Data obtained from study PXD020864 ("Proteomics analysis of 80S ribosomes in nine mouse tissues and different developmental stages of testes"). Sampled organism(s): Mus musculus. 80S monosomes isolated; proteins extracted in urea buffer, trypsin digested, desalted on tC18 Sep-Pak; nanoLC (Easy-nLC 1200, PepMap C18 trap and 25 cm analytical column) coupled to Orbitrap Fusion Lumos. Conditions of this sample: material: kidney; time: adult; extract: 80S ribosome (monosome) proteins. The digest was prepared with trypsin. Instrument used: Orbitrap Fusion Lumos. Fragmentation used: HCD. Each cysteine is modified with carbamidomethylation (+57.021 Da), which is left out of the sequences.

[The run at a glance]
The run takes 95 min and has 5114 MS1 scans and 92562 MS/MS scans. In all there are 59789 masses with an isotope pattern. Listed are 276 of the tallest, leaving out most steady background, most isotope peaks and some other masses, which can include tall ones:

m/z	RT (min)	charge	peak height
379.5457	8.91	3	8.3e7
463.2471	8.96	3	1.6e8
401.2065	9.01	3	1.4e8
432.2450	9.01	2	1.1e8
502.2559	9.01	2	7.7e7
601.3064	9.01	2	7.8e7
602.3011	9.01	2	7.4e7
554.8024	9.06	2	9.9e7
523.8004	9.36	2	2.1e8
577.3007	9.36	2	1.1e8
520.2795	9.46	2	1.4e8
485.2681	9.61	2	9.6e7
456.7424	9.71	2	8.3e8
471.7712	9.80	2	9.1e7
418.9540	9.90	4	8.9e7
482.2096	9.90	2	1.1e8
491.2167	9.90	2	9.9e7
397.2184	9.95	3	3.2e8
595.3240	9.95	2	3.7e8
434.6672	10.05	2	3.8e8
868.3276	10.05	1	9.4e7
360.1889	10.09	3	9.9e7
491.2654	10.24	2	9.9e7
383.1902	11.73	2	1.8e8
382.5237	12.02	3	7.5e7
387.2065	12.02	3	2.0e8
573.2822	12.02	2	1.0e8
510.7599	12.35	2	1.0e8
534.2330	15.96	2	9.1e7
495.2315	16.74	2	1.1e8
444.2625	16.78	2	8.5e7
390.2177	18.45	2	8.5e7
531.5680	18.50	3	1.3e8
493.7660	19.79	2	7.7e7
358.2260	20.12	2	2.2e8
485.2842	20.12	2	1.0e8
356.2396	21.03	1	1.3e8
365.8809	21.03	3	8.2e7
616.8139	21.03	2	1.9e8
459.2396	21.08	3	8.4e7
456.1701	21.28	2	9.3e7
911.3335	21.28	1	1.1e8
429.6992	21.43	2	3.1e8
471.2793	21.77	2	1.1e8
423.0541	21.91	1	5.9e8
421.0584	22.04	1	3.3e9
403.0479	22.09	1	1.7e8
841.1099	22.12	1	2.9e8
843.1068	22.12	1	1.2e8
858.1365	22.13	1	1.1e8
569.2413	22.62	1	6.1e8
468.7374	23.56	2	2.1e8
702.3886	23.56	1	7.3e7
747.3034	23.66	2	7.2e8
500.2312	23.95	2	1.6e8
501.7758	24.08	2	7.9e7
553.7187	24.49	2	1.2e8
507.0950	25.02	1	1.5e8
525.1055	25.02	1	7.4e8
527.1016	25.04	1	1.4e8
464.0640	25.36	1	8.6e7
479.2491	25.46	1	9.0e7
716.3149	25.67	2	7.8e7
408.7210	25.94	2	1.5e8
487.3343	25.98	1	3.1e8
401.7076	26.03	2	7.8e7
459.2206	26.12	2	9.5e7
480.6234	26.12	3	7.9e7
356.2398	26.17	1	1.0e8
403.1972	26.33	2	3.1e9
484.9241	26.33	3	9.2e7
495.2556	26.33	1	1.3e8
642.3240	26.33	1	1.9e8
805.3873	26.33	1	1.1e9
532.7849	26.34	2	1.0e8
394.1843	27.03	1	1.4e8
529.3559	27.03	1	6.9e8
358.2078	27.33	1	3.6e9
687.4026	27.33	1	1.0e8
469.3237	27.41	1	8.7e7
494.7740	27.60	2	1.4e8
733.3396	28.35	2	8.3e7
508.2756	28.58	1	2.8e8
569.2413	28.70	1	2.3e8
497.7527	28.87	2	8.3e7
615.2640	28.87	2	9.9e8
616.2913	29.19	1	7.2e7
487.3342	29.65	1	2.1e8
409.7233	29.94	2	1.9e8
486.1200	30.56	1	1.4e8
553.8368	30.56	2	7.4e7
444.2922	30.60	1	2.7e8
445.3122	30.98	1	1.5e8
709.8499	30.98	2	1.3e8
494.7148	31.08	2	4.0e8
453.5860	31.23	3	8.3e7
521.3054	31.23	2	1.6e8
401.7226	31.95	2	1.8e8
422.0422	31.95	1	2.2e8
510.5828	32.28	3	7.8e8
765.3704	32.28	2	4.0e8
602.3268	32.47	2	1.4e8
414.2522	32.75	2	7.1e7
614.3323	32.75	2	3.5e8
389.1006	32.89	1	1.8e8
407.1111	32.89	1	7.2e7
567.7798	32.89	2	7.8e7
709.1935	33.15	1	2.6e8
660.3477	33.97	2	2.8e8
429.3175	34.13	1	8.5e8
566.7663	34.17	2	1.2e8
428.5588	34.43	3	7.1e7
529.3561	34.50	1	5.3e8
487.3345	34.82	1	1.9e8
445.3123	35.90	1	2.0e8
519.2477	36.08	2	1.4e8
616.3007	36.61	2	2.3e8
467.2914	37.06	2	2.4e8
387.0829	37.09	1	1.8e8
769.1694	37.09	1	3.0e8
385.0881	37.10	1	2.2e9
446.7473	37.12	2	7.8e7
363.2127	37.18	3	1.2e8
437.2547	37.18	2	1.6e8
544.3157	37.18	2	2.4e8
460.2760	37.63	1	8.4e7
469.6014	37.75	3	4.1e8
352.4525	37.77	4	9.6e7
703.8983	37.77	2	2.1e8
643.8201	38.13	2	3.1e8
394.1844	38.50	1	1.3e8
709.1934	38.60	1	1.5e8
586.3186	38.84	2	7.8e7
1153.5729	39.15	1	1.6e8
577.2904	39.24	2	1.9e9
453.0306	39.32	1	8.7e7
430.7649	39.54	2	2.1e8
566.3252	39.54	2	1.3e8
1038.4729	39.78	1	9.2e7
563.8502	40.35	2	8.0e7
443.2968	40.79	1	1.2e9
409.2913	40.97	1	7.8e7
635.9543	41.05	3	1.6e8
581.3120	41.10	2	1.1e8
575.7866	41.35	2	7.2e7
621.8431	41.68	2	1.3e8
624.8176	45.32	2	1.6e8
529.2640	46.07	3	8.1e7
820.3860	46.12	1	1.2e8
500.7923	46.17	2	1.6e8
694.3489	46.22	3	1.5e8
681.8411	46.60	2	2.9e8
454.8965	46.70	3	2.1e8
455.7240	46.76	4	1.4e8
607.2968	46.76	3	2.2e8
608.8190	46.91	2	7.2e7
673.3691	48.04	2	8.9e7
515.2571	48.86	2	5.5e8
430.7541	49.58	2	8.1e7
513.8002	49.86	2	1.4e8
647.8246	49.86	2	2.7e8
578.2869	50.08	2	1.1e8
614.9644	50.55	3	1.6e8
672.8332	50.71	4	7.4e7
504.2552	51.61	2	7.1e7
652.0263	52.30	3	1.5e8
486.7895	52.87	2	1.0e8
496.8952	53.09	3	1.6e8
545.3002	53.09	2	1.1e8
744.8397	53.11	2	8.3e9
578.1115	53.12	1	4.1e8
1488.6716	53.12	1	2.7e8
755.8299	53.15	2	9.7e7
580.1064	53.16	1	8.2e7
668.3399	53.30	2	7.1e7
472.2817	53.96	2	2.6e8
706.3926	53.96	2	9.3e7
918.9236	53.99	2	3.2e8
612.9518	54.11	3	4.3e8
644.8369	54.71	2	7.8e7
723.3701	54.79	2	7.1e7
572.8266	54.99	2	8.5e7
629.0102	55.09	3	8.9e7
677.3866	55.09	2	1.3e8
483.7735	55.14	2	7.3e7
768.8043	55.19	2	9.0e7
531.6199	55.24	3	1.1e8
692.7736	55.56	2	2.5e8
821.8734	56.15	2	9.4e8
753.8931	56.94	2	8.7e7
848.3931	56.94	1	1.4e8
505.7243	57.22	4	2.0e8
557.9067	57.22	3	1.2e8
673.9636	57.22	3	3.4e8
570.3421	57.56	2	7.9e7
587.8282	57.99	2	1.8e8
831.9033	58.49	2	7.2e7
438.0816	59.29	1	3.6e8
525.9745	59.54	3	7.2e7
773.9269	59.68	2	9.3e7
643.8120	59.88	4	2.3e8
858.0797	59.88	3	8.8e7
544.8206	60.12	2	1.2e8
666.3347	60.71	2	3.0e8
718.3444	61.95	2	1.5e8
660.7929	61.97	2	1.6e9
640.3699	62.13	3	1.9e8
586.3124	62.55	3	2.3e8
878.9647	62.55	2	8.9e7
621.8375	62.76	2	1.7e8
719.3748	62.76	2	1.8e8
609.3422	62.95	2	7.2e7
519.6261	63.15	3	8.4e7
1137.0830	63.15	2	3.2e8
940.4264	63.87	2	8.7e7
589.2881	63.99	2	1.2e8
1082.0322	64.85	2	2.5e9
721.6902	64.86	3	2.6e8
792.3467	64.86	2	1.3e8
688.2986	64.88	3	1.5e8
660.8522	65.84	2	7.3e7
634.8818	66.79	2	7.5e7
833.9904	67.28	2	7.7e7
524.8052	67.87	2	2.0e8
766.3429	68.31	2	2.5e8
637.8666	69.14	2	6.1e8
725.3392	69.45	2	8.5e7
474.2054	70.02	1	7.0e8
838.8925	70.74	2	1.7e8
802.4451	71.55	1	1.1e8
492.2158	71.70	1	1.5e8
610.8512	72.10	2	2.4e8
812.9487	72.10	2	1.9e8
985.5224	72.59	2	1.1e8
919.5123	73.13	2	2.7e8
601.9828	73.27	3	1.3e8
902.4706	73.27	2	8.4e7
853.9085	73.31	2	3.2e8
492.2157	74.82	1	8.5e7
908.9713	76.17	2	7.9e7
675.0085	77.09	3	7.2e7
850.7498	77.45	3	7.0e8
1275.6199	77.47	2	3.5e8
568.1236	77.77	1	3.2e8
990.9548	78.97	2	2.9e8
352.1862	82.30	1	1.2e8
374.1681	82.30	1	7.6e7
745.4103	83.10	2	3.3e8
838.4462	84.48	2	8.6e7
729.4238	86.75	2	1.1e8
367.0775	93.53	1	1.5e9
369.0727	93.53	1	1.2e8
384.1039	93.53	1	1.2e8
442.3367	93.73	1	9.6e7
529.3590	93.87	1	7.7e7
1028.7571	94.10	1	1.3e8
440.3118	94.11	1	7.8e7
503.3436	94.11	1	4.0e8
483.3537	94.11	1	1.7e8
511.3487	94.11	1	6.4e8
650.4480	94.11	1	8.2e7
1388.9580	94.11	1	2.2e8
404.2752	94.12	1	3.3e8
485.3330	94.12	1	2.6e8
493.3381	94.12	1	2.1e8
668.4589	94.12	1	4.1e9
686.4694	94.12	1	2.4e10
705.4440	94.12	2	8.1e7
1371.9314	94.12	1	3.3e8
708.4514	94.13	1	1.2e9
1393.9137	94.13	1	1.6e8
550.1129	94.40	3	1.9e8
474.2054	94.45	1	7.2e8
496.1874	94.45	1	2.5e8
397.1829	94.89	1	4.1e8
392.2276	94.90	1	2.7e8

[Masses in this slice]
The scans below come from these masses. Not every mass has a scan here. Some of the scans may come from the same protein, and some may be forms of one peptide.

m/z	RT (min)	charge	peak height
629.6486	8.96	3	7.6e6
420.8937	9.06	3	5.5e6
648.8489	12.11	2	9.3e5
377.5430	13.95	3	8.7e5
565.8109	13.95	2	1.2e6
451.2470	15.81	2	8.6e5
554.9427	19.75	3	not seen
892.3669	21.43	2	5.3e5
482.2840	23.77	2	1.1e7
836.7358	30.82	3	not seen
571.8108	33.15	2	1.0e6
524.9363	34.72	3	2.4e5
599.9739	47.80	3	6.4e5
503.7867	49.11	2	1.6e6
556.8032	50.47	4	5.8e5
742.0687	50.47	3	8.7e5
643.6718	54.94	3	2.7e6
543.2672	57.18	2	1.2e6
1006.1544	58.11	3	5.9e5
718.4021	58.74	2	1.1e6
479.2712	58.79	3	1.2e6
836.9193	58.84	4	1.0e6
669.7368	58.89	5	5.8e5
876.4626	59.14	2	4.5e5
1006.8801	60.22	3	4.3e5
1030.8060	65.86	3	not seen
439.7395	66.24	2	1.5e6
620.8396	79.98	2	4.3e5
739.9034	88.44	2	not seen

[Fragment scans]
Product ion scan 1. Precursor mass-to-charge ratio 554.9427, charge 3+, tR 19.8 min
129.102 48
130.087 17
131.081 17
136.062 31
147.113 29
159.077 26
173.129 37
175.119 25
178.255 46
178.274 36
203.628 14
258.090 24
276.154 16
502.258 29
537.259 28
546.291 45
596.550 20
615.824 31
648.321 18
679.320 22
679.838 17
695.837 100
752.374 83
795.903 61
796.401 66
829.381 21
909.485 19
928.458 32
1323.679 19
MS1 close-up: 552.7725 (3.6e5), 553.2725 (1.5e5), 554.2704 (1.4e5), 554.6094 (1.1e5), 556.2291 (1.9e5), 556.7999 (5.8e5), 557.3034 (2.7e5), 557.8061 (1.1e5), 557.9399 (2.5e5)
Peptide candidates:
1) ASLCERSPLDEKEK at M+1 (prob. 0.99)
Protein: Podocalyxin (Podxl, Q9R0M4)
Ions assigned:
m/z 695.837: y11²⁺
m/z 752.374: y12²⁺
m/z 796.401: y13²⁺ iso1
m/z 795.903: y13²⁺
m/z 129.102: y1-H2O
m/z 928.458: y8-NH3
m/z 615.824: y10²⁺
m/z 147.113: y1
m/z 159.077: b2
m/z 648.321: y5
m/z 131.081: a2
m/z 130.087: y1-NH3
m/z 276.154: y2

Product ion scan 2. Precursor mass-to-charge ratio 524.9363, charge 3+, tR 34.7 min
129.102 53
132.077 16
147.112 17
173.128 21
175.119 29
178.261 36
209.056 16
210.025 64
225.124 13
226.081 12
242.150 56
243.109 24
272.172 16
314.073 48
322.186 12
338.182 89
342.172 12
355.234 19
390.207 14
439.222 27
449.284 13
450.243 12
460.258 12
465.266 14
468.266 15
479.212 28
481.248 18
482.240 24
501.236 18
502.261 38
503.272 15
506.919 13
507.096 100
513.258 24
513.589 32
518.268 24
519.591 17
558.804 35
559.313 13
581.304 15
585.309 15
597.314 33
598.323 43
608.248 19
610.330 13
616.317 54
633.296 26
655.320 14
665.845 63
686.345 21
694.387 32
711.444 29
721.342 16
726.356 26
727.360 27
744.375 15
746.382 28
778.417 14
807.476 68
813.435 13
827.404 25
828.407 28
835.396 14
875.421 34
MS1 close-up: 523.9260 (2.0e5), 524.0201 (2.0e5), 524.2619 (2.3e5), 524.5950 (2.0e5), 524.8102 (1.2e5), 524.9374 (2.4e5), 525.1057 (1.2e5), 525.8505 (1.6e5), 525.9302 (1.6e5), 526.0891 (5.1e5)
Peptide candidates:
1) NQVDLKELDQSQR (prob. 0.99)
Protein: Na(+)/H(+) exchange regulatory cofactor NHE-RF3 (Pdzk1, Q9JIL4)
Ions assigned:
m/z 665.845: y11²⁺
m/z 616.317: y10²⁺
m/z 502.261: y8²⁺
m/z 558.804: y9²⁺
m/z 875.421: y7
m/z 175.119: y1
m/z 746.382: y6
m/z 633.296: y5
m/z 518.268: y4
m/z 243.109: b2
m/z 501.236: y4-NH3
m/z 390.207: y3
m/z 226.081: b2-NH3
Looks chimeric with: LQLIKDYR (2+), giving b2 242.150, y2 338.182, b3 355.234, y4 581.304, y5 694.387, b6 711.444, y6 807.476

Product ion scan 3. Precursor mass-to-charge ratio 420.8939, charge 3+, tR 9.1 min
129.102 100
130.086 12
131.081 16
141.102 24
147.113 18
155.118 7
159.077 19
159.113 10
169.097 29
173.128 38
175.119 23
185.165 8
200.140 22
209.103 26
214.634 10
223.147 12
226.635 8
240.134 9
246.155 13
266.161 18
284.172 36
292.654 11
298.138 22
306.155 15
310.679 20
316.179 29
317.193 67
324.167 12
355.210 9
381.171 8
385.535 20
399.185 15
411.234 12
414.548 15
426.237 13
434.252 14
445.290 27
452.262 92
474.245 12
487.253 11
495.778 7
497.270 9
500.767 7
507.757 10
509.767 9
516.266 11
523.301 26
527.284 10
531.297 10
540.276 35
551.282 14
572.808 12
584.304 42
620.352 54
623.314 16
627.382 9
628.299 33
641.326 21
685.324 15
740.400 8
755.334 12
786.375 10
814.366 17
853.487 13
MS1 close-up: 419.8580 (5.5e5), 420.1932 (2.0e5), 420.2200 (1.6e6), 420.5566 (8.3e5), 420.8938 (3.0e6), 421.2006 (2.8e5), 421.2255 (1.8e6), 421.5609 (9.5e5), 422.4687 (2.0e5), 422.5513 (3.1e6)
Peptide candidates:
1) [Carbamyl]-AKPAETPAPAHK (prob. 0.75)
2) another sequence or form (prob. 0.25)
Protein: Dihydrolipoyllysine-residue succinyltransferase component of 2-oxoglutarate dehydrogenase complex, mitochondrial (Dlst, Q9D2G2), if the peptide is right
Ions assigned:
m/z 129.102: y1-H2O
m/z 452.262: y4
m/z 620.352: y6
m/z 284.172: y2
m/z 540.276: b5
m/z 523.301: y5
m/z 298.138: internal PAE
m/z 641.326: b6
m/z 310.679: y6²⁺
m/z 147.113: y1
m/z 266.161: y2-H2O
m/z 623.314: b6-H2O
m/z 306.155: internal PAH
m/z 399.185: internal PAET
m/z 434.252: y4-H2O
m/z 426.237: internal KPAE
m/z 130.086: y1-NH3
m/z 411.234: b4
m/z 474.245: internal PAPAH
m/z 240.134: internal APA
m/z 509.767: y10²⁺
m/z 355.210: y3
m/z 226.635: y4²⁺
m/z 500.767: y10-H2O²⁺

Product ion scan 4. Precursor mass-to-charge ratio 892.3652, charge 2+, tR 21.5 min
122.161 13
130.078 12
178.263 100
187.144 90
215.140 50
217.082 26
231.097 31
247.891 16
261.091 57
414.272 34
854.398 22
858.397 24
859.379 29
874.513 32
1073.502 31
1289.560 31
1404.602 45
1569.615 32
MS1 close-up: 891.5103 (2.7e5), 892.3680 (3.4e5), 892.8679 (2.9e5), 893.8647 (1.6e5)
Peptide candidates:
1) TLSTASHSSSNSEDTEM (prob. 0.90)
Protein: Na(+)/H(+) exchange regulatory cofactor NHE-RF3 (Pdzk1, Q9JIL4)
Ions assigned:
m/z 187.144: a2
m/z 261.091: y2-H2O
m/z 215.140: b2
m/z 1404.602: b14
m/z 1569.615: y15
m/z 1073.502: b11
m/z 1289.560: b13
m/z 854.398: b9-H2O

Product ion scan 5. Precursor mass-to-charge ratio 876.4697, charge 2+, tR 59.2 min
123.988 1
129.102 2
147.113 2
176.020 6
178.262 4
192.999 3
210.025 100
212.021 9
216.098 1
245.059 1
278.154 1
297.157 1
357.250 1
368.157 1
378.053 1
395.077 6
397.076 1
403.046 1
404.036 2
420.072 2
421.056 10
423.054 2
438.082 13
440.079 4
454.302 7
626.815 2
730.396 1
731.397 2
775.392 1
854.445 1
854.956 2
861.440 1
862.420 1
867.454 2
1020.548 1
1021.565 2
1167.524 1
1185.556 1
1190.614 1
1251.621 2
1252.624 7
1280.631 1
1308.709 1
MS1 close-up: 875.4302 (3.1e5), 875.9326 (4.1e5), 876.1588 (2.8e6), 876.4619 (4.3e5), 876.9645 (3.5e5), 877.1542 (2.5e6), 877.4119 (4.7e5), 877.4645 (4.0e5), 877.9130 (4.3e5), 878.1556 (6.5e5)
Peptide candidates:
1) KGVYLTDIMPQGVAMK at M+1 (prob. 0.65)
2) another sequence or form (prob. 0.35)
Protein: Na(+)/H(+) exchange regulatory cofactor NHE-RF3 (Pdzk1, Q9JIL4), if the peptide is right
Ions assigned:
m/z 1021.565: b9
m/z 867.454: prec-NH3²⁺
m/z 731.397: y7 iso1
m/z 129.102: y1-H2O
m/z 147.113: y1
m/z 730.396: y7
m/z 278.154: y2
m/z 1190.614: y11
m/z 861.440: y8

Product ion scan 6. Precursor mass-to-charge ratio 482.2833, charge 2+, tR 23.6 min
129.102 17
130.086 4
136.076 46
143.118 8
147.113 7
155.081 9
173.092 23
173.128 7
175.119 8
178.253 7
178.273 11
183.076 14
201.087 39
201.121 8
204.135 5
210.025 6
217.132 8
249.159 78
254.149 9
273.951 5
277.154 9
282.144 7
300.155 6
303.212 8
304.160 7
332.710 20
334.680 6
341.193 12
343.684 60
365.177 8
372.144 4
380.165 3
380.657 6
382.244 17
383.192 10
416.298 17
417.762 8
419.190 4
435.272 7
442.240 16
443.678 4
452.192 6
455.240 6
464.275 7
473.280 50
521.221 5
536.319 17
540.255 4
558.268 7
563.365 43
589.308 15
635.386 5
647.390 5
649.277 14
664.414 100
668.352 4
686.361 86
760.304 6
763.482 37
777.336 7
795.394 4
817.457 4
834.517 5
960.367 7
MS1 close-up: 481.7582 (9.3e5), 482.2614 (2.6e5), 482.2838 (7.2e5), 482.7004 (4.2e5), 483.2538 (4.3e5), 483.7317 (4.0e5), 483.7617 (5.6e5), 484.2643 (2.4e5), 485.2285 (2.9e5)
Peptide candidates:
1) EAVTFLRK (prob. 0.99)
Protein: Dihydrolipoyllysine-residue succinyltransferase component of 2-oxoglutarate dehydrogenase complex, mitochondrial (Dlst, Q9D2G2)
Ions assigned:
m/z 664.414: y5
m/z 473.280: prec-H2O²⁺
m/z 563.365: y4
m/z 201.087: b2
m/z 763.482: y6
m/z 173.092: a2
m/z 332.710: y5²⁺
m/z 416.298: y3
m/z 382.244: y6²⁺
m/z 129.102: y1-H2O
m/z 183.076: b2-H2O
m/z 383.192: b4-H2O
m/z 417.762: y7²⁺
m/z 303.212: y2
m/z 147.113: y1
m/z 282.144: b3-H2O
m/z 300.155: b3
m/z 647.390: y5-NH3
m/z 834.517: y7
m/z 817.457: b7
m/z 130.086: y1-NH3
Looks chimeric with: YIPFTHGK (2+), giving y2 204.135, b2 277.154, y3 341.193, y4 442.240, y5 589.308, y6 686.361

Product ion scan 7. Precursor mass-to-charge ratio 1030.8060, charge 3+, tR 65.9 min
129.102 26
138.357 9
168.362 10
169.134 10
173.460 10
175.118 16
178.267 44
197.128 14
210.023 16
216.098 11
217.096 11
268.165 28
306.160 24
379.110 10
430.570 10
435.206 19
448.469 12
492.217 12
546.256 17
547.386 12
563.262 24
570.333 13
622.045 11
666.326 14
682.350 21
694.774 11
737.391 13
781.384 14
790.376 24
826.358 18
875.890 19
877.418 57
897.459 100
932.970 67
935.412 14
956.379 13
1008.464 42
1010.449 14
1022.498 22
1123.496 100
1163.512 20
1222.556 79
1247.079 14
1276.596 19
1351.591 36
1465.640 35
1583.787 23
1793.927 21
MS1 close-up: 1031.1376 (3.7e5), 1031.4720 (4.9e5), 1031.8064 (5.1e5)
Peptide candidates:
1) LKEAQNTCAM[Oxidation]LTTFNEVDMSNIQEMR (prob. 0.99)
Protein: Dihydrolipoyllysine-residue succinyltransferase component of 2-oxoglutarate dehydrogenase complex, mitochondrial (Dlst, Q9D2G2)
Ions assigned:
m/z 1123.496: y9
m/z 1222.556: y10
m/z 877.418: y7
m/z 1008.464: y8
m/z 1351.591: y11
m/z 1465.640: y12
m/z 790.376: y6
m/z 306.160: y2
m/z 563.262: y4
m/z 1163.512: b10
m/z 1276.596: b11
m/z 435.206: y3
m/z 175.118: y1
m/z 570.333: b5
m/z 216.098: internal NT
m/z 379.110: internal CAM[Oxidation]

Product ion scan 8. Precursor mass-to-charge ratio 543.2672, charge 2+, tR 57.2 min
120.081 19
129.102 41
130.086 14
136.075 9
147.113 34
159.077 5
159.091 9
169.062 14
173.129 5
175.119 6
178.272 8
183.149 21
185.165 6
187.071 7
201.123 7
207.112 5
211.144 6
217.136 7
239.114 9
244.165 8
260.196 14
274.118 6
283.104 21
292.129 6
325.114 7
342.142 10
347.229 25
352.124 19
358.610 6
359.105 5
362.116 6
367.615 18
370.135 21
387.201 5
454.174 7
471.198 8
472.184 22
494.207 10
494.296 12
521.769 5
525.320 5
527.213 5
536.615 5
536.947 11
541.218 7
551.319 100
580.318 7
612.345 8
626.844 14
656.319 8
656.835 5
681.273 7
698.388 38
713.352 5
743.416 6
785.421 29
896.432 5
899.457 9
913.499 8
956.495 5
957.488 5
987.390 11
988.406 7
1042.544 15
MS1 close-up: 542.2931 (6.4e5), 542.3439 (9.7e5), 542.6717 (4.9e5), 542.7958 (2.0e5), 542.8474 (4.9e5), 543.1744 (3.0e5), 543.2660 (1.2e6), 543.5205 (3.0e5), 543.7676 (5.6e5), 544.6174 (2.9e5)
Peptide candidates:
1) EGNSFGFSLK (prob. 0.99)
Protein: Na(+)/H(+) exchange regulatory cofactor NHE-RF3 (Pdzk1, Q9JIL4)
Ions assigned:
m/z 551.319: y5
m/z 129.102: y1-H2O
m/z 698.388: y6
m/z 147.113: y1
m/z 785.421: y7
m/z 347.229: y3
m/z 283.104: b3-H2O
m/z 370.135: b4-H2O
m/z 120.081: immonium F
m/z 130.086: y1-NH3
m/z 260.196: y2
m/z 169.062: b2-H2O
m/z 494.296: y4
m/z 899.457: y8
m/z 187.071: b2
m/z 201.123: internal SL
m/z 274.118: internal SFG-H2O
m/z 292.129: internal SFG
m/z 173.129: internal SL-CO
m/z 159.077: a2

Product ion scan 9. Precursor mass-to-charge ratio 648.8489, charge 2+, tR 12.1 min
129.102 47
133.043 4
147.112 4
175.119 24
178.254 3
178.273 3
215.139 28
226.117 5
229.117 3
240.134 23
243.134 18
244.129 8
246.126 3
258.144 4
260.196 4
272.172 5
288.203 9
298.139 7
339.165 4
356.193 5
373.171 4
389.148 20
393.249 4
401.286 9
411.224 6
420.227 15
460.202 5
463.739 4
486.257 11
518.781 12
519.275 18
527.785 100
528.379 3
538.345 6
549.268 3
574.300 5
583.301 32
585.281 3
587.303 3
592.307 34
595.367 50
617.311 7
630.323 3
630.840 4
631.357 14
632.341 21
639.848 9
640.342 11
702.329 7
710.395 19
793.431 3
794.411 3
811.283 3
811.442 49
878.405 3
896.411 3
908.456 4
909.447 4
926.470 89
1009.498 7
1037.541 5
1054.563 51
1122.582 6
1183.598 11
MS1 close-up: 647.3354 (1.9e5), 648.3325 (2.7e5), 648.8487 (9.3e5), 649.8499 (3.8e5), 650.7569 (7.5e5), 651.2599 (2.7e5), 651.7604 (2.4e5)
Peptide candidates:
1) IEKDTDGHLIR (prob. 0.99)
Protein: Na(+)/H(+) exchange regulatory cofactor NHE-RF3 (Pdzk1, Q9JIL4)
Ions assigned:
m/z 527.785: y9²⁺
m/z 926.470: y8
m/z 1054.563: y9
m/z 595.367: y5
m/z 811.442: y7
m/z 592.307: y10²⁺
m/z 583.301: y10-H2O²⁺
m/z 215.139: a2
m/z 175.119: y1
m/z 240.134: internal EK-H2O
m/z 710.395: y6
m/z 243.134: b2
m/z 519.275: y9-NH3²⁺
m/z 518.781: y9-H2O²⁺
m/z 640.342: prec-NH3²⁺
m/z 486.257: b4
m/z 1183.598: y10
m/z 288.203: y2
m/z 639.848: prec-H2O²⁺
m/z 401.286: y3
m/z 244.129: internal KD
m/z 702.329: b6
m/z 1009.498: b9
m/z 538.345: y4
m/z 1122.582: b10
m/z 1037.541: y9-NH3
m/z 460.202: internal KDTD
m/z 373.171: internal EKD
m/z 909.447: y8-NH3
m/z 258.144: internal EK
m/z 463.739: y8²⁺
m/z 908.456: y8-H2O
m/z 793.431: y7-H2O
m/z 878.405: b8-H2O
m/z 896.411: b8
m/z 794.411: y7-NH3
m/z 587.303: b5

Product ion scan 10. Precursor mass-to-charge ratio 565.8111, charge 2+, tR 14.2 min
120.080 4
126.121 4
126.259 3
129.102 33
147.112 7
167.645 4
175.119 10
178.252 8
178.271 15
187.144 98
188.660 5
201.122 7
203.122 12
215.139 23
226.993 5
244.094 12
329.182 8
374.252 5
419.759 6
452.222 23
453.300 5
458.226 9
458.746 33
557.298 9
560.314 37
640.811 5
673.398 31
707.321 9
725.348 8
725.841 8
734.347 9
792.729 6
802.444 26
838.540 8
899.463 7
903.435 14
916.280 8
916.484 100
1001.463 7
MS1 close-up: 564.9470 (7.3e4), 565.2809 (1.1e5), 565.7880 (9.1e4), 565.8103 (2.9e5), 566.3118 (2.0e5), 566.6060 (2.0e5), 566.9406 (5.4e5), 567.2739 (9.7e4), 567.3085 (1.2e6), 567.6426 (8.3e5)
Peptide candidates:
1) TINELGEKAR (prob. 0.99)
Protein: Dihydrolipoyllysine-residue succinyltransferase component of 2-oxoglutarate dehydrogenase complex, mitochondrial (Dlst, Q9D2G2)
Ions assigned:
m/z 916.484: y8
m/z 187.144: a2
m/z 560.314: y5
m/z 458.746: y8²⁺
m/z 673.398: y6
m/z 802.444: y7
m/z 215.139: b2
m/z 244.094: internal NE
m/z 175.119: y1
m/z 458.226: b4
m/z 557.298: prec-NH3²⁺
m/z 329.182: b3
m/z 899.463: y8-NH3
m/z 374.252: y3

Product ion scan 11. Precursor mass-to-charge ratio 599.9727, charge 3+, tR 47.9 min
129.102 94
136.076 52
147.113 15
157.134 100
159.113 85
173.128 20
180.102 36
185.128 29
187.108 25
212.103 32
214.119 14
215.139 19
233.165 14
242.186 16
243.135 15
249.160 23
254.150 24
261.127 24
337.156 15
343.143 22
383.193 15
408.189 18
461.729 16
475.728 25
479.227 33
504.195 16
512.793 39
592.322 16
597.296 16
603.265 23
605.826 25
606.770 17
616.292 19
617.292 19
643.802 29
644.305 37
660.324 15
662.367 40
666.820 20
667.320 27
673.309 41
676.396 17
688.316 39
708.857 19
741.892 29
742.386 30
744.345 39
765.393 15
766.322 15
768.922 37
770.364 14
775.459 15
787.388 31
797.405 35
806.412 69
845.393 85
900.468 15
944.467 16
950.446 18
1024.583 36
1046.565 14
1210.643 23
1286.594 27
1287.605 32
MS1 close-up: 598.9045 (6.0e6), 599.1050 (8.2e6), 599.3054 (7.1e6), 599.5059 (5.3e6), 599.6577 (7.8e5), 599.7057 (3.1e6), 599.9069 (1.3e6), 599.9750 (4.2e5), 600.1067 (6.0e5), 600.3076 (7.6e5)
Peptide candidates:
1) SVEALDHDGVVEMIRK (prob. 0.90)
Protein: Na(+)/H(+) exchange regulatory cofactor NHE-RF3 (Pdzk1, Q9JIL4)
Ions assigned:
m/z 129.102: y1-H2O
m/z 159.113: a2
m/z 806.412: y14²⁺
m/z 797.405: y14-H2O²⁺
m/z 741.892: y13²⁺
m/z 187.108: b2
m/z 617.292: b12-H2O²⁺
m/z 592.322: y10²⁺
m/z 147.113: y1
m/z 775.459: y6
m/z 1046.565: y9
Looks chimeric with: ALNDHHVYLEGTLLKPNMVTAGHACTK (5+), giving b2 185.128, y3 408.189, y4 479.227, y5 616.292, y6 673.309, b6 688.316, y7 744.345, b7 787.388, y8 845.393, y9 944.467, b8 950.446, y12 1286.594

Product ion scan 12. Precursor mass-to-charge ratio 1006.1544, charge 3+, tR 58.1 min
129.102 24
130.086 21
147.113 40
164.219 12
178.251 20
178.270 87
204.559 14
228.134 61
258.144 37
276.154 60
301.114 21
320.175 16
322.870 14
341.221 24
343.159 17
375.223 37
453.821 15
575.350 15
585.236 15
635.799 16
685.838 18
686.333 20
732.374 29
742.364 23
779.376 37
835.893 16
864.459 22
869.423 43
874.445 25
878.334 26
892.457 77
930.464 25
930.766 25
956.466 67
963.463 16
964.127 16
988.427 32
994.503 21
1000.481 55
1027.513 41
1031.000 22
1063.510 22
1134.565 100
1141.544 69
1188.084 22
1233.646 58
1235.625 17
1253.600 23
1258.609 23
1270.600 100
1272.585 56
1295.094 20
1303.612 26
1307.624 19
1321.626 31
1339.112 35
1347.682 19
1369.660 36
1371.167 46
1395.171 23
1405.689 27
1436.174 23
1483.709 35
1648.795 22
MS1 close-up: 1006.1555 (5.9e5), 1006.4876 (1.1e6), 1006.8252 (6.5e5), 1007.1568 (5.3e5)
Peptide candidates:
1) AGVLADDHLIEVNGENVENASHEEVVEK (prob. 0.99)
Protein: Na(+)/H(+) exchange regulatory cofactor NHE-RF3 (Pdzk1, Q9JIL4)
Ions assigned:
m/z 1270.600: y11
m/z 1134.565: b11
m/z 892.457: b9
m/z 1141.544: y10
m/z 956.466: y8
m/z 228.134: b3
m/z 276.154: y2
m/z 1233.646: b12
m/z 1000.481: prec-NH3³⁺
m/z 1371.167: b26²⁺
m/z 869.423: y7
m/z 1027.513: y9
m/z 147.113: y1
m/z 375.223: y3
m/z 258.144: y2-H2O
m/z 779.376: b8
m/z 1369.660: y12
m/z 1483.709: y13
m/z 1321.626: b25²⁺
m/z 732.374: y6
m/z 874.445: b9-H2O
m/z 129.102: y1-H2O
m/z 341.221: b4
m/z 742.364: y13²⁺
m/z 1395.171: y25²⁺
m/z 1436.174: y26-NH3²⁺
m/z 1031.000: b20²⁺
m/z 864.459: a9
m/z 1188.084: y21²⁺
m/z 130.086: y1-NH3
m/z 301.114: internal NGE
m/z 1347.682: b13
m/z 343.159: internal EVN
m/z 635.799: y11²⁺
m/z 963.463: y26³⁺

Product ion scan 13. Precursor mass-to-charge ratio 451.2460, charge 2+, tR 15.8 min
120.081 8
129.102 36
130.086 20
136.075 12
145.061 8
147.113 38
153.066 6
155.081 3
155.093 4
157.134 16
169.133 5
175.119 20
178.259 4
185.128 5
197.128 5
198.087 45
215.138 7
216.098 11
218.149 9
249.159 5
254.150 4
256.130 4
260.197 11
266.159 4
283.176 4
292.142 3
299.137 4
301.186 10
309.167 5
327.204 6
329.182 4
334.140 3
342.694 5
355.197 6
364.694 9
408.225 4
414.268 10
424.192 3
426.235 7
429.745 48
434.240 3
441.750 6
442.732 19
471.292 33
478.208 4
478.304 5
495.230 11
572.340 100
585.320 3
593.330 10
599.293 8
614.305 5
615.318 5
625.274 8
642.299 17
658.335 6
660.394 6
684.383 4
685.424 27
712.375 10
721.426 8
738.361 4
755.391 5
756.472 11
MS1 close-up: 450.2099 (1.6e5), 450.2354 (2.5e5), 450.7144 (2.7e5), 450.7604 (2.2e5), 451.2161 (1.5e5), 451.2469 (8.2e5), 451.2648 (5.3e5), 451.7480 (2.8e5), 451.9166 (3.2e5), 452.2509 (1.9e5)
Peptide candidates:
1) [Carbamyl]-HKDAFLK (prob. 0.90)
Protein: Dihydrolipoyllysine-residue succinyltransferase component of 2-oxoglutarate dehydrogenase complex, mitochondrial (Dlst, Q9D2G2)
Ions assigned:
m/z 147.113: y1
m/z 129.102: y1-H2O
m/z 130.086: y1-NH3
m/z 442.732: prec-NH3²⁺
m/z 642.299: b5
m/z 495.230: b4
m/z 260.197: y2
m/z 593.330: y5
m/z 721.426: y6
m/z 625.274: b5-NH3
m/z 120.081: immonium F
m/z 755.391: b6
m/z 614.305: a5
m/z 309.167: b2
m/z 478.304: y4
m/z 738.361: b6-NH3
m/z 478.208: b4-NH3
m/z 424.192: b3
m/z 292.142: b2-NH3
m/z 334.140: internal DAF

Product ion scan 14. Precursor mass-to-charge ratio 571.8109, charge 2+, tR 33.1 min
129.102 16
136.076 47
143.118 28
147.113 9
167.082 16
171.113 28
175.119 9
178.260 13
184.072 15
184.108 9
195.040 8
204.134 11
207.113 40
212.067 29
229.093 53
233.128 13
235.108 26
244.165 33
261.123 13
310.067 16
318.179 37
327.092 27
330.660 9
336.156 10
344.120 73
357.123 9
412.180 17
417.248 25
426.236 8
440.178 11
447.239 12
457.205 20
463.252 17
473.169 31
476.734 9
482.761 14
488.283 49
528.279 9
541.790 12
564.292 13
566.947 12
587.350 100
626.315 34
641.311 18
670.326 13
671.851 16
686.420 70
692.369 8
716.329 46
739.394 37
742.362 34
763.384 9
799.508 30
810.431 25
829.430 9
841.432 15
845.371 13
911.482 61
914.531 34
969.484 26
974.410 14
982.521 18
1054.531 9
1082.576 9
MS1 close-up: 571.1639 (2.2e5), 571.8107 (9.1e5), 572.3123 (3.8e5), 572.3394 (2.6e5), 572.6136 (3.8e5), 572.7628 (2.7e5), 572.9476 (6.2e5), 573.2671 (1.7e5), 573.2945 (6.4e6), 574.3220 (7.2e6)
Peptide candidates:
1) NNDLVVAVNGK (prob. 0.99)
Protein: Na(+)/H(+) exchange regulatory cofactor NHE-RF3 (Pdzk1, Q9JIL4)
Ions assigned:
m/z 587.350: y6
m/z 344.120: b3
m/z 686.420: y7
m/z 229.093: b2
m/z 488.283: y5
m/z 318.179: y3
m/z 914.531: y9
m/z 799.508: y8
m/z 212.067: b2-NH3
m/z 327.092: b3-NH3
m/z 417.248: y4
m/z 457.205: b4
m/z 129.102: y1-H2O
m/z 440.178: b4-NH3
m/z 204.134: y2
m/z 147.113: y1

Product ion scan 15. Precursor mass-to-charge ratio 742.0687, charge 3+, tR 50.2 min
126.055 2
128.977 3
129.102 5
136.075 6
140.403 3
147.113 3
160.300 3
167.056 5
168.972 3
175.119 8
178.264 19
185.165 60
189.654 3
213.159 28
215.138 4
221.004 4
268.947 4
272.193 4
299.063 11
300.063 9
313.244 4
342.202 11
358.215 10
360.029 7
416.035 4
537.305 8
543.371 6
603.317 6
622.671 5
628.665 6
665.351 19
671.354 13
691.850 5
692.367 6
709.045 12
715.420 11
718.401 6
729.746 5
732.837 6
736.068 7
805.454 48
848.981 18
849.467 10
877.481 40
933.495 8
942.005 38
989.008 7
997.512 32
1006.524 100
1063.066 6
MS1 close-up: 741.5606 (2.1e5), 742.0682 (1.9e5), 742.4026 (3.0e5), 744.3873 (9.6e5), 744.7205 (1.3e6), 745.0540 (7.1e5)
Peptide candidates:
1) VIEEGSPAEKAGLLDGDRVLR (prob. 0.90)
Protein: Na(+)/H(+) exchange regulatory cofactor NHE-RF3 (Pdzk1, Q9JIL4)
Ions assigned:
m/z 1006.524: y19²⁺
m/z 185.165: a2
m/z 805.454: y15²⁺
m/z 877.481: y17²⁺
m/z 942.005: y18²⁺
m/z 997.512: y19-H2O²⁺
m/z 213.159: b2
m/z 671.354: y19³⁺
m/z 709.045: y20³⁺
m/z 715.420: y6
m/z 342.202: b3
m/z 358.215: y6²⁺
m/z 175.119: y1
m/z 933.495: y18-NH3²⁺
m/z 736.068: prec-H2O³⁺
m/z 1063.066: y20²⁺
m/z 543.371: y4
m/z 272.193: y4²⁺

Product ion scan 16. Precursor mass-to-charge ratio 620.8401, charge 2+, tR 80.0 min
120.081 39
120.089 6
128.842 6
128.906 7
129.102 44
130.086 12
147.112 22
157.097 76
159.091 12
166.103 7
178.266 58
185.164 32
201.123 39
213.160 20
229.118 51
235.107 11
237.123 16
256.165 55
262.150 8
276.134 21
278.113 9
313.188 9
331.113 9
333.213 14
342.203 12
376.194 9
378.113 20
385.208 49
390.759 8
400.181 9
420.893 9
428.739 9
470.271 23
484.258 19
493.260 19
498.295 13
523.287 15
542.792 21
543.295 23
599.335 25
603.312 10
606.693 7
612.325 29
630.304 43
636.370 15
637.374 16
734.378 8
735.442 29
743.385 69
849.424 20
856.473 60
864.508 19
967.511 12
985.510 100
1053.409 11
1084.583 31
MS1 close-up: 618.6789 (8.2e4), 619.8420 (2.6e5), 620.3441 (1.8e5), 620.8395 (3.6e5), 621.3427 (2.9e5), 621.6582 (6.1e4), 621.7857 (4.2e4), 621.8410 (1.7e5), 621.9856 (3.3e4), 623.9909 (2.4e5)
Peptide candidates:
1) [Carbamyl]-LVELLCHSVK (prob. 0.85)
2) another sequence or form (prob. 0.15)
Protein: Podocalyxin (Podxl, Q9R0M4)
Ions assigned:
m/z 985.510: y8
m/z 157.097: b1
m/z 743.385: y6
m/z 856.473: y7
m/z 256.165: b2
m/z 229.118: internal VE
m/z 385.208: b3
m/z 129.102: a1
m/z 630.304: y5
m/z 201.123: internal VE-CO
m/z 1084.583: y9
m/z 612.325: prec-NH3²⁺
m/z 470.271: y4
m/z 543.295: y9²⁺ iso1
m/z 147.112: y1
m/z 542.792: y9²⁺
m/z 484.258: y8-H2O²⁺
m/z 493.260: y8²⁺
m/z 333.213: y3
m/z 498.295: b4
m/z 130.086: y1-NH3
m/z 342.203: internal VEL
m/z 967.511: y8-H2O
m/z 428.739: y7²⁺

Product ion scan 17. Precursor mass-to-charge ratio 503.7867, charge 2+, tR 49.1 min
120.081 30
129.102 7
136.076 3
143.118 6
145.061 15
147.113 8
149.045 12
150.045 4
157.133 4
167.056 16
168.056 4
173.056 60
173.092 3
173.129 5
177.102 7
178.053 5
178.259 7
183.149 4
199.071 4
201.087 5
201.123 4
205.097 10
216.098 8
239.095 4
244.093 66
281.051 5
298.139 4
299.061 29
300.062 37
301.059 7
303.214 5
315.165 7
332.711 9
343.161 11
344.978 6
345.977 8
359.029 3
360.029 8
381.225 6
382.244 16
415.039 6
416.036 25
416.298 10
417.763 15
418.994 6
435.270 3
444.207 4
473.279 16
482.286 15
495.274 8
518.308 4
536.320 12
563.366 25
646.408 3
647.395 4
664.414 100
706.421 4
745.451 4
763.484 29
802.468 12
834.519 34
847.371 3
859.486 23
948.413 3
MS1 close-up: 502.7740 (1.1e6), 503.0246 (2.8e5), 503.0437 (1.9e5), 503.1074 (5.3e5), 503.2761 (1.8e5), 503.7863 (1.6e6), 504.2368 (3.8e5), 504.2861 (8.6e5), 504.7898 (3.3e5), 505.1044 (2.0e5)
Relative to scan 6, the neutral mass is about 43.01 Da heavier. The peaks in common include that scan's y3, y4, y5, y5²⁺, y6, y6²⁺, y7 and y7²⁺. Moved by the same mass: scan 6's b2 to 244.093, b3 to 343.161.
Peptide candidates:
1) [Carbamyl]-EAVTFLRK (prob. 0.90)
Protein: Dihydrolipoyllysine-residue succinyltransferase component of 2-oxoglutarate dehydrogenase complex, mitochondrial (Dlst, Q9D2G2)
Ions assigned:
m/z 664.414: y5
m/z 244.093: b2
m/z 173.056: b1
m/z 834.519: y7
m/z 120.081: immonium F
m/z 763.484: y6
m/z 563.366: y4
m/z 382.244: y6²⁺
m/z 145.061: a1
m/z 417.763: y7²⁺
m/z 343.161: b3
m/z 416.298: y3
m/z 332.711: y5²⁺
m/z 495.274: prec-NH3²⁺
m/z 147.113: y1
m/z 216.098: a2
m/z 129.102: y1-H2O
m/z 315.165: a3
m/z 303.214: y2
m/z 173.129: internal VT-CO
m/z 518.308: internal TFLR
m/z 201.123: internal VT
m/z 444.207: b4
m/z 646.408: y5-H2O

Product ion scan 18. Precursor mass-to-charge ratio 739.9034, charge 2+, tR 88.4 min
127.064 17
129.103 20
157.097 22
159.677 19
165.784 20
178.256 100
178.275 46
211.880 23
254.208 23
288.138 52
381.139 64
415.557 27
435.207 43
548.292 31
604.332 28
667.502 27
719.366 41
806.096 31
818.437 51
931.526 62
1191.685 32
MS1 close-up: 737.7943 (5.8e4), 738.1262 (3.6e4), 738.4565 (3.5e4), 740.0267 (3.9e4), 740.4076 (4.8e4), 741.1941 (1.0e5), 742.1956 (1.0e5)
Peptide candidates:
1) [Carbamyl]-IMFLLVDKETAR (prob. 0.80)
2) another sequence or form (prob. 0.20)
Protein: Na(+)/H(+) exchange regulatory cofactor NHE-RF3 (Pdzk1, Q9JIL4), if the peptide is right
Ions assigned:
m/z 931.526: y8
m/z 288.138: b2
m/z 818.437: y7
m/z 435.207: b3
m/z 719.366: y6
m/z 1191.685: y10
m/z 548.292: b4
m/z 604.332: y5
m/z 157.097: b1
m/z 129.103: a1

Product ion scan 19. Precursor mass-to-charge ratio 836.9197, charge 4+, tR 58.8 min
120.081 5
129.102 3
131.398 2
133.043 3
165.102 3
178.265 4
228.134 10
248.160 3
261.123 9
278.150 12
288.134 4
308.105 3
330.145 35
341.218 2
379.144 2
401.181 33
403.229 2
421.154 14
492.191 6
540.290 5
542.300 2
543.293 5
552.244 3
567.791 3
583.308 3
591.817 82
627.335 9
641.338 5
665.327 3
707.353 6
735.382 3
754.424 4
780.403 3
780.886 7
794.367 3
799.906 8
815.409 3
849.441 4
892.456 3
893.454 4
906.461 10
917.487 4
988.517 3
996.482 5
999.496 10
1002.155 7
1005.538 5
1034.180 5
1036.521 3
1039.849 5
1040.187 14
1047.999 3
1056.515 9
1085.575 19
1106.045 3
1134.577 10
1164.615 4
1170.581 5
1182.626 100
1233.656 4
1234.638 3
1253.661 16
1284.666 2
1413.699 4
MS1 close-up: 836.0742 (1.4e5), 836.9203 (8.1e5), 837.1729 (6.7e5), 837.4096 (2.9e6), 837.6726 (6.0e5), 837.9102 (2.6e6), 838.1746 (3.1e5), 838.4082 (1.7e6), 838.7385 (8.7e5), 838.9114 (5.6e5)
Against scan 12, the neutral mass is about 328.21 Da heavier. Shared peaks include that scan's b3, b4, b9, b11 and b12. Moved by the same mass, divided by the ion's charge: scan 12's y11²⁺ to 799.906 (y14²⁺ here), y13²⁺ to 906.461 (y16²⁺ here).
Peptide candidates:
1) AGVLADDHLIEVNGENVENASHEEVVEKVTK (prob. 0.90)
Protein: Na(+)/H(+) exchange regulatory cofactor NHE-RF3 (Pdzk1, Q9JIL4)
Ions assigned:
m/z 1040.187: y28³⁺ iso1
m/z 228.134: b3
m/z 906.461: y16²⁺
m/z 999.496: y18²⁺
m/z 1134.577: b11
m/z 1056.515: y19²⁺
m/z 799.906: y14²⁺
m/z 1002.155: y27³⁺
m/z 1039.849: y28³⁺
m/z 1005.538: b10
m/z 1170.581: y21²⁺
m/z 1233.656: b12
m/z 849.441: y15²⁺
m/z 735.382: y13²⁺
m/z 1047.999: y19-NH3²⁺
m/z 1106.045: y20²⁺
m/z 129.102: y1-H2O
m/z 892.456: b9
m/z 248.160: y2
m/z 567.791: b11²⁺
m/z 341.218: b4

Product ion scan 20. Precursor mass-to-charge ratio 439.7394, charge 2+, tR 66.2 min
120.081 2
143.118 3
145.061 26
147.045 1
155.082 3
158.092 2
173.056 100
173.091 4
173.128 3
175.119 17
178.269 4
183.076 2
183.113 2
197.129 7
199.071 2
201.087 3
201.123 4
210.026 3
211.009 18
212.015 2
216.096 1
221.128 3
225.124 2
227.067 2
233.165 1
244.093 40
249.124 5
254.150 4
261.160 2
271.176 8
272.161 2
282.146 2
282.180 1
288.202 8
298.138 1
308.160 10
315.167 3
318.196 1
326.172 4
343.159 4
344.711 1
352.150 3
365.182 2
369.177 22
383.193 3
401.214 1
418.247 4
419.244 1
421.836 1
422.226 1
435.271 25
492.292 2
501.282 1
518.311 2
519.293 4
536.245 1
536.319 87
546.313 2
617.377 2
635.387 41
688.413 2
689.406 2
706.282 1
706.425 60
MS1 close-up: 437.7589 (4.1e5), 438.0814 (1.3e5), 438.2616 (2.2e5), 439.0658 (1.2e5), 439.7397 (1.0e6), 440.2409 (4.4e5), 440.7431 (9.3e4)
Against scan 17, this peptide measures about 128.09 Da lighter. Shared peaks include that scan's b1, b2 and b3. Moved by the same mass: that scan's y2 to 175.119 (y1 here), y3 to 288.202 (y2 here), y4 to 435.271 (y3 here), y5 to 536.319 (y4 here), y6 to 635.387 (y5 here).
Peptide candidates:
1) [Carbamyl]-EAVTFLR (prob. 0.90)
Protein: Dihydrolipoyllysine-residue succinyltransferase component of 2-oxoglutarate dehydrogenase complex, mitochondrial (Dlst, Q9D2G2)
Ions assigned:
m/z 173.056: b1
m/z 536.319: y4
m/z 706.425: y6
m/z 635.387: y5
m/z 244.093: b2
m/z 145.061: a1
m/z 435.271: y3
m/z 175.119: y1
m/z 288.202: y2
m/z 271.176: y2-NH3
m/z 249.124: internal TF
m/z 201.123: internal VT
m/z 418.247: y3-NH3
m/z 254.150: internal AVT-H2O
m/z 343.159: b3
m/z 519.293: y4-NH3
m/z 221.128: internal TF-CO
m/z 173.128: internal VT-CO
m/z 315.167: a3
m/z 272.161: internal AVT
m/z 617.377: y5-H2O
m/z 518.311: y4-H2O
m/z 158.092: y1-NH3
m/z 688.413: y6-H2O
m/z 261.160: internal FL
m/z 183.113: internal VT-H2O
m/z 120.081: immonium F
m/z 318.196: y5²⁺
m/z 233.165: internal FL-CO
m/z 344.711: y6-H2O²⁺
m/z 216.096: a2

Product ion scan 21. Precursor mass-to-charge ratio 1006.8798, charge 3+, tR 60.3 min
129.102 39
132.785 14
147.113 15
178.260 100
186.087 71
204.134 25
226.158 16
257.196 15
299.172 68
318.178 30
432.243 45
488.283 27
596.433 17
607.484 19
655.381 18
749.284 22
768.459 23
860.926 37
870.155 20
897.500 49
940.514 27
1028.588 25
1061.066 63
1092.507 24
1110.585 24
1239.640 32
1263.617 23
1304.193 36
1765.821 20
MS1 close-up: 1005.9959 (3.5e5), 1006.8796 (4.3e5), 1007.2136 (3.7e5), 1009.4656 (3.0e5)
Peptide candidates:
1) GQIIKDIEPGSPAEAAGLKNNDLVVAVNGK at M+1 (prob. 0.90)
Protein: Na(+)/H(+) exchange regulatory cofactor NHE-RF3 (Pdzk1, Q9JIL4)
Ions assigned:
m/z 186.087: b2
m/z 299.172: b3
m/z 1061.066: y22²⁺
m/z 897.500: b8
m/z 129.102: y1-H2O
m/z 1239.640: y25²⁺
m/z 318.178: y3
m/z 488.283: y5
m/z 940.514: y19²⁺
m/z 1028.588: y10
m/z 204.134: y2
m/z 768.459: b7
m/z 655.381: b6
m/z 147.113: y1

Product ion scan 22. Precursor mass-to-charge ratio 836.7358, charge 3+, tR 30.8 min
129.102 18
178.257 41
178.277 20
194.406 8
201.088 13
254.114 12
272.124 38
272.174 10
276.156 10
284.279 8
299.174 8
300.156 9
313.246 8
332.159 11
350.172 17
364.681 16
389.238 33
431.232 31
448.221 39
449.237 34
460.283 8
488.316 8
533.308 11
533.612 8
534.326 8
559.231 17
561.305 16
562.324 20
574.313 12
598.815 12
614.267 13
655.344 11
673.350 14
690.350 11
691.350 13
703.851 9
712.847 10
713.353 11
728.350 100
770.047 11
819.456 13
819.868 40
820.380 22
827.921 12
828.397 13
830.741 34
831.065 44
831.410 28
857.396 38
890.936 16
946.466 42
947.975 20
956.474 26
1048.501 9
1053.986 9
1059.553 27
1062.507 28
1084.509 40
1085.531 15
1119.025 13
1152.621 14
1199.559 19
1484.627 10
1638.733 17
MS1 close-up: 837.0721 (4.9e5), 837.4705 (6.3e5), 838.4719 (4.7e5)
Peptide candidates:
1) EAALNDKKPGPGMN[Deamidated]GAVEPCAQPR (prob. 0.99)
Protein: Na(+)/H(+) exchange regulatory cofactor NHE-RF3 (Pdzk1, Q9JIL4)
Ions assigned:
m/z 728.350: y6
m/z 831.065: prec-NH3³⁺
m/z 1084.509: y10
m/z 819.868: y16²⁺
m/z 272.124: b3
m/z 857.396: y7
m/z 830.741: prec-H2O³⁺
m/z 1062.507: y20²⁺
m/z 956.474: y8
m/z 947.975: y18²⁺
m/z 1199.559: y11
m/z 1638.733: y16
m/z 364.681: y6²⁺
m/z 890.936: b18²⁺
m/z 561.305: b11²⁺
m/z 201.088: b2
m/z 1119.025: b22²⁺
m/z 614.267: b6
m/z 254.114: b3-H2O
m/z 770.047: y22³⁺
m/z 713.353: b14²⁺ iso1
m/z 655.344: b13²⁺
m/z 712.847: b14²⁺
m/z 272.174: y2
m/z 1053.986: y20-NH3²⁺
m/z 703.851: b14-H2O²⁺
m/z 300.156: internal AVE
m/z 299.174: internal ALN

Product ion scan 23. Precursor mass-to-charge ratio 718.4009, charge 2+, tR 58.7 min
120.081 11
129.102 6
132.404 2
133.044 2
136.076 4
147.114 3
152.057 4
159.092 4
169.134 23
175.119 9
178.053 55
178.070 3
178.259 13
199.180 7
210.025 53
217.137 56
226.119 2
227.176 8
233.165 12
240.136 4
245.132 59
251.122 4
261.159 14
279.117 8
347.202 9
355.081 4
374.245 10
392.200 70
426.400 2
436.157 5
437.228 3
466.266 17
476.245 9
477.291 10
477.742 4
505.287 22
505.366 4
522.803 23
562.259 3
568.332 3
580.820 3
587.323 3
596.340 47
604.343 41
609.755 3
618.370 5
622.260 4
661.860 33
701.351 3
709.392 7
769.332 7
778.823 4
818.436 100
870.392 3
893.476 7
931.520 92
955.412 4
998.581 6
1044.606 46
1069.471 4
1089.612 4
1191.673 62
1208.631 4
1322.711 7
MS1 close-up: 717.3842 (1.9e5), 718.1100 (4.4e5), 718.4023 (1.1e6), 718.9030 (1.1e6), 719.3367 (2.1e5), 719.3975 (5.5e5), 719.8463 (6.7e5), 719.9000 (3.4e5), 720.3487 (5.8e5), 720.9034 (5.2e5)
Peptide candidates:
1) IMFLLVDKETAR (prob. 0.99)
Protein: Na(+)/H(+) exchange regulatory cofactor NHE-RF3 (Pdzk1, Q9JIL4)
Ions assigned:
m/z 818.436: y7
m/z 931.520: y8
m/z 392.200: b3
m/z 1191.673: y10
m/z 245.132: b2
m/z 217.137: a2
m/z 596.340: y10²⁺
m/z 1044.606: y9
m/z 604.343: y5
m/z 661.860: y11²⁺
m/z 522.803: y9²⁺
m/z 505.287: b4
m/z 466.266: y8²⁺
m/z 261.159: internal FL
m/z 233.165: internal FL-CO
m/z 120.081: immonium F
m/z 477.291: a4
m/z 374.245: internal FLL
m/z 347.202: y3
m/z 175.119: y1
m/z 476.245: y4
m/z 279.117: internal MF
m/z 227.176: internal LL
m/z 199.180: internal LL-CO
m/z 1322.711: y11
m/z 709.392: prec-H2O²⁺
m/z 618.370: b5
m/z 251.122: internal MF-CO
m/z 1089.612: b9
m/z 701.351: y6-H2O
m/z 587.323: y5-NH3

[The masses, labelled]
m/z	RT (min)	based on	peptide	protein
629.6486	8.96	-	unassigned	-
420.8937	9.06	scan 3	[Carbamyl]-AKPAETPAPAHK (uncertain)	Dlst, if the peptide is right
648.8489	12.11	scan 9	IEKDTDGHLIR	Pdzk1
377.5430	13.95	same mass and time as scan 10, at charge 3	TINELGEKAR	Dlst
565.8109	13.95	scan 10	TINELGEKAR	Dlst
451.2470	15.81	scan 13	[Carbamyl]-HKDAFLK	Dlst
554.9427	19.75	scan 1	ASLCERSPLDEKEK at M+1	Podxl
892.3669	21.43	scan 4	TLSTASHSSSNSEDTEM	Pdzk1
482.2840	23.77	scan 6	EAVTFLRK	Dlst
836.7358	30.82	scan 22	EAALNDKKPGPGMN[Deamidated]GAVEPCAQPR	Pdzk1
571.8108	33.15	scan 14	NNDLVVAVNGK	Pdzk1
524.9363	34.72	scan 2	NQVDLKELDQSQR	Pdzk1
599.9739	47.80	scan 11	SVEALDHDGVVEMIRK	Pdzk1
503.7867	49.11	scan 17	[Carbamyl]-EAVTFLRK	Dlst
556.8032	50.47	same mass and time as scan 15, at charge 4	VIEEGSPAEKAGLLDGDRVLR	Pdzk1
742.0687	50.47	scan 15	VIEEGSPAEKAGLLDGDRVLR	Pdzk1
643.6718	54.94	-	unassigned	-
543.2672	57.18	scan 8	EGNSFGFSLK	Pdzk1
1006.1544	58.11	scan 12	AGVLADDHLIEVNGENVENASHEEVVEK	Pdzk1
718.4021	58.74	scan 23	IMFLLVDKETAR	Pdzk1
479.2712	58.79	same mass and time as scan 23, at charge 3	IMFLLVDKETAR	Pdzk1
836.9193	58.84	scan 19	AGVLADDHLIEVNGENVENASHEEVVEKVTK	Pdzk1
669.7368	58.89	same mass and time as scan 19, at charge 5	AGVLADDHLIEVNGENVENASHEEVVEKVTK	Pdzk1
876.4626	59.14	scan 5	KGVYLTDIMPQGVAMK at M+1 (uncertain)	Pdzk1, if the peptide is right
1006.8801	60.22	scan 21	GQIIKDIEPGSPAEAAGLKNNDLVVAVNGK at M+1	Pdzk1
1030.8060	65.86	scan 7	LKEAQNTCAM[Oxidation]LTTFNEVDMSNIQEMR	Dlst
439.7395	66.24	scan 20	[Carbamyl]-EAVTFLR	Dlst
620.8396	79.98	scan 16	[Carbamyl]-LVELLCHSVK	Podxl
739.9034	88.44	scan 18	[Carbamyl]-IMFLLVDKETAR (uncertain)	Pdzk1, if the peptide is right

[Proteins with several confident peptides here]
- Scans 1 and 16: 2 peptides of Podocalyxin (Podxl, Q9R0M4). These scans cover residues 307-330 of its 503 residues.
- Scans 2, 4, 8, 9, 11, 12, 14, 15, 19, 21, 22 and 23: 12 peptides of Na(+)/H(+) exchange regulatory cofactor NHE-RF3 (Pdzk1, Q9JIL4). These scans cover residues 26-57, 98-134, 141-150, 172-202, 207-218, 265-310 and 503-519 of its 519 residues. Scans 5 and 18 may belong here too.
- Scans 6, 7, 10, 13, 17 and 20: 5 peptides of Dihydrolipoyllysine-residue succinyltransferase component of 2-oxoglutarate dehydrogenase complex, mitochondrial (Dlst, Q9D2G2). These scans cover residues 239-264, 267-273, 347-356 and 432-439 of its 454 residues. Scan 3 may belong here too.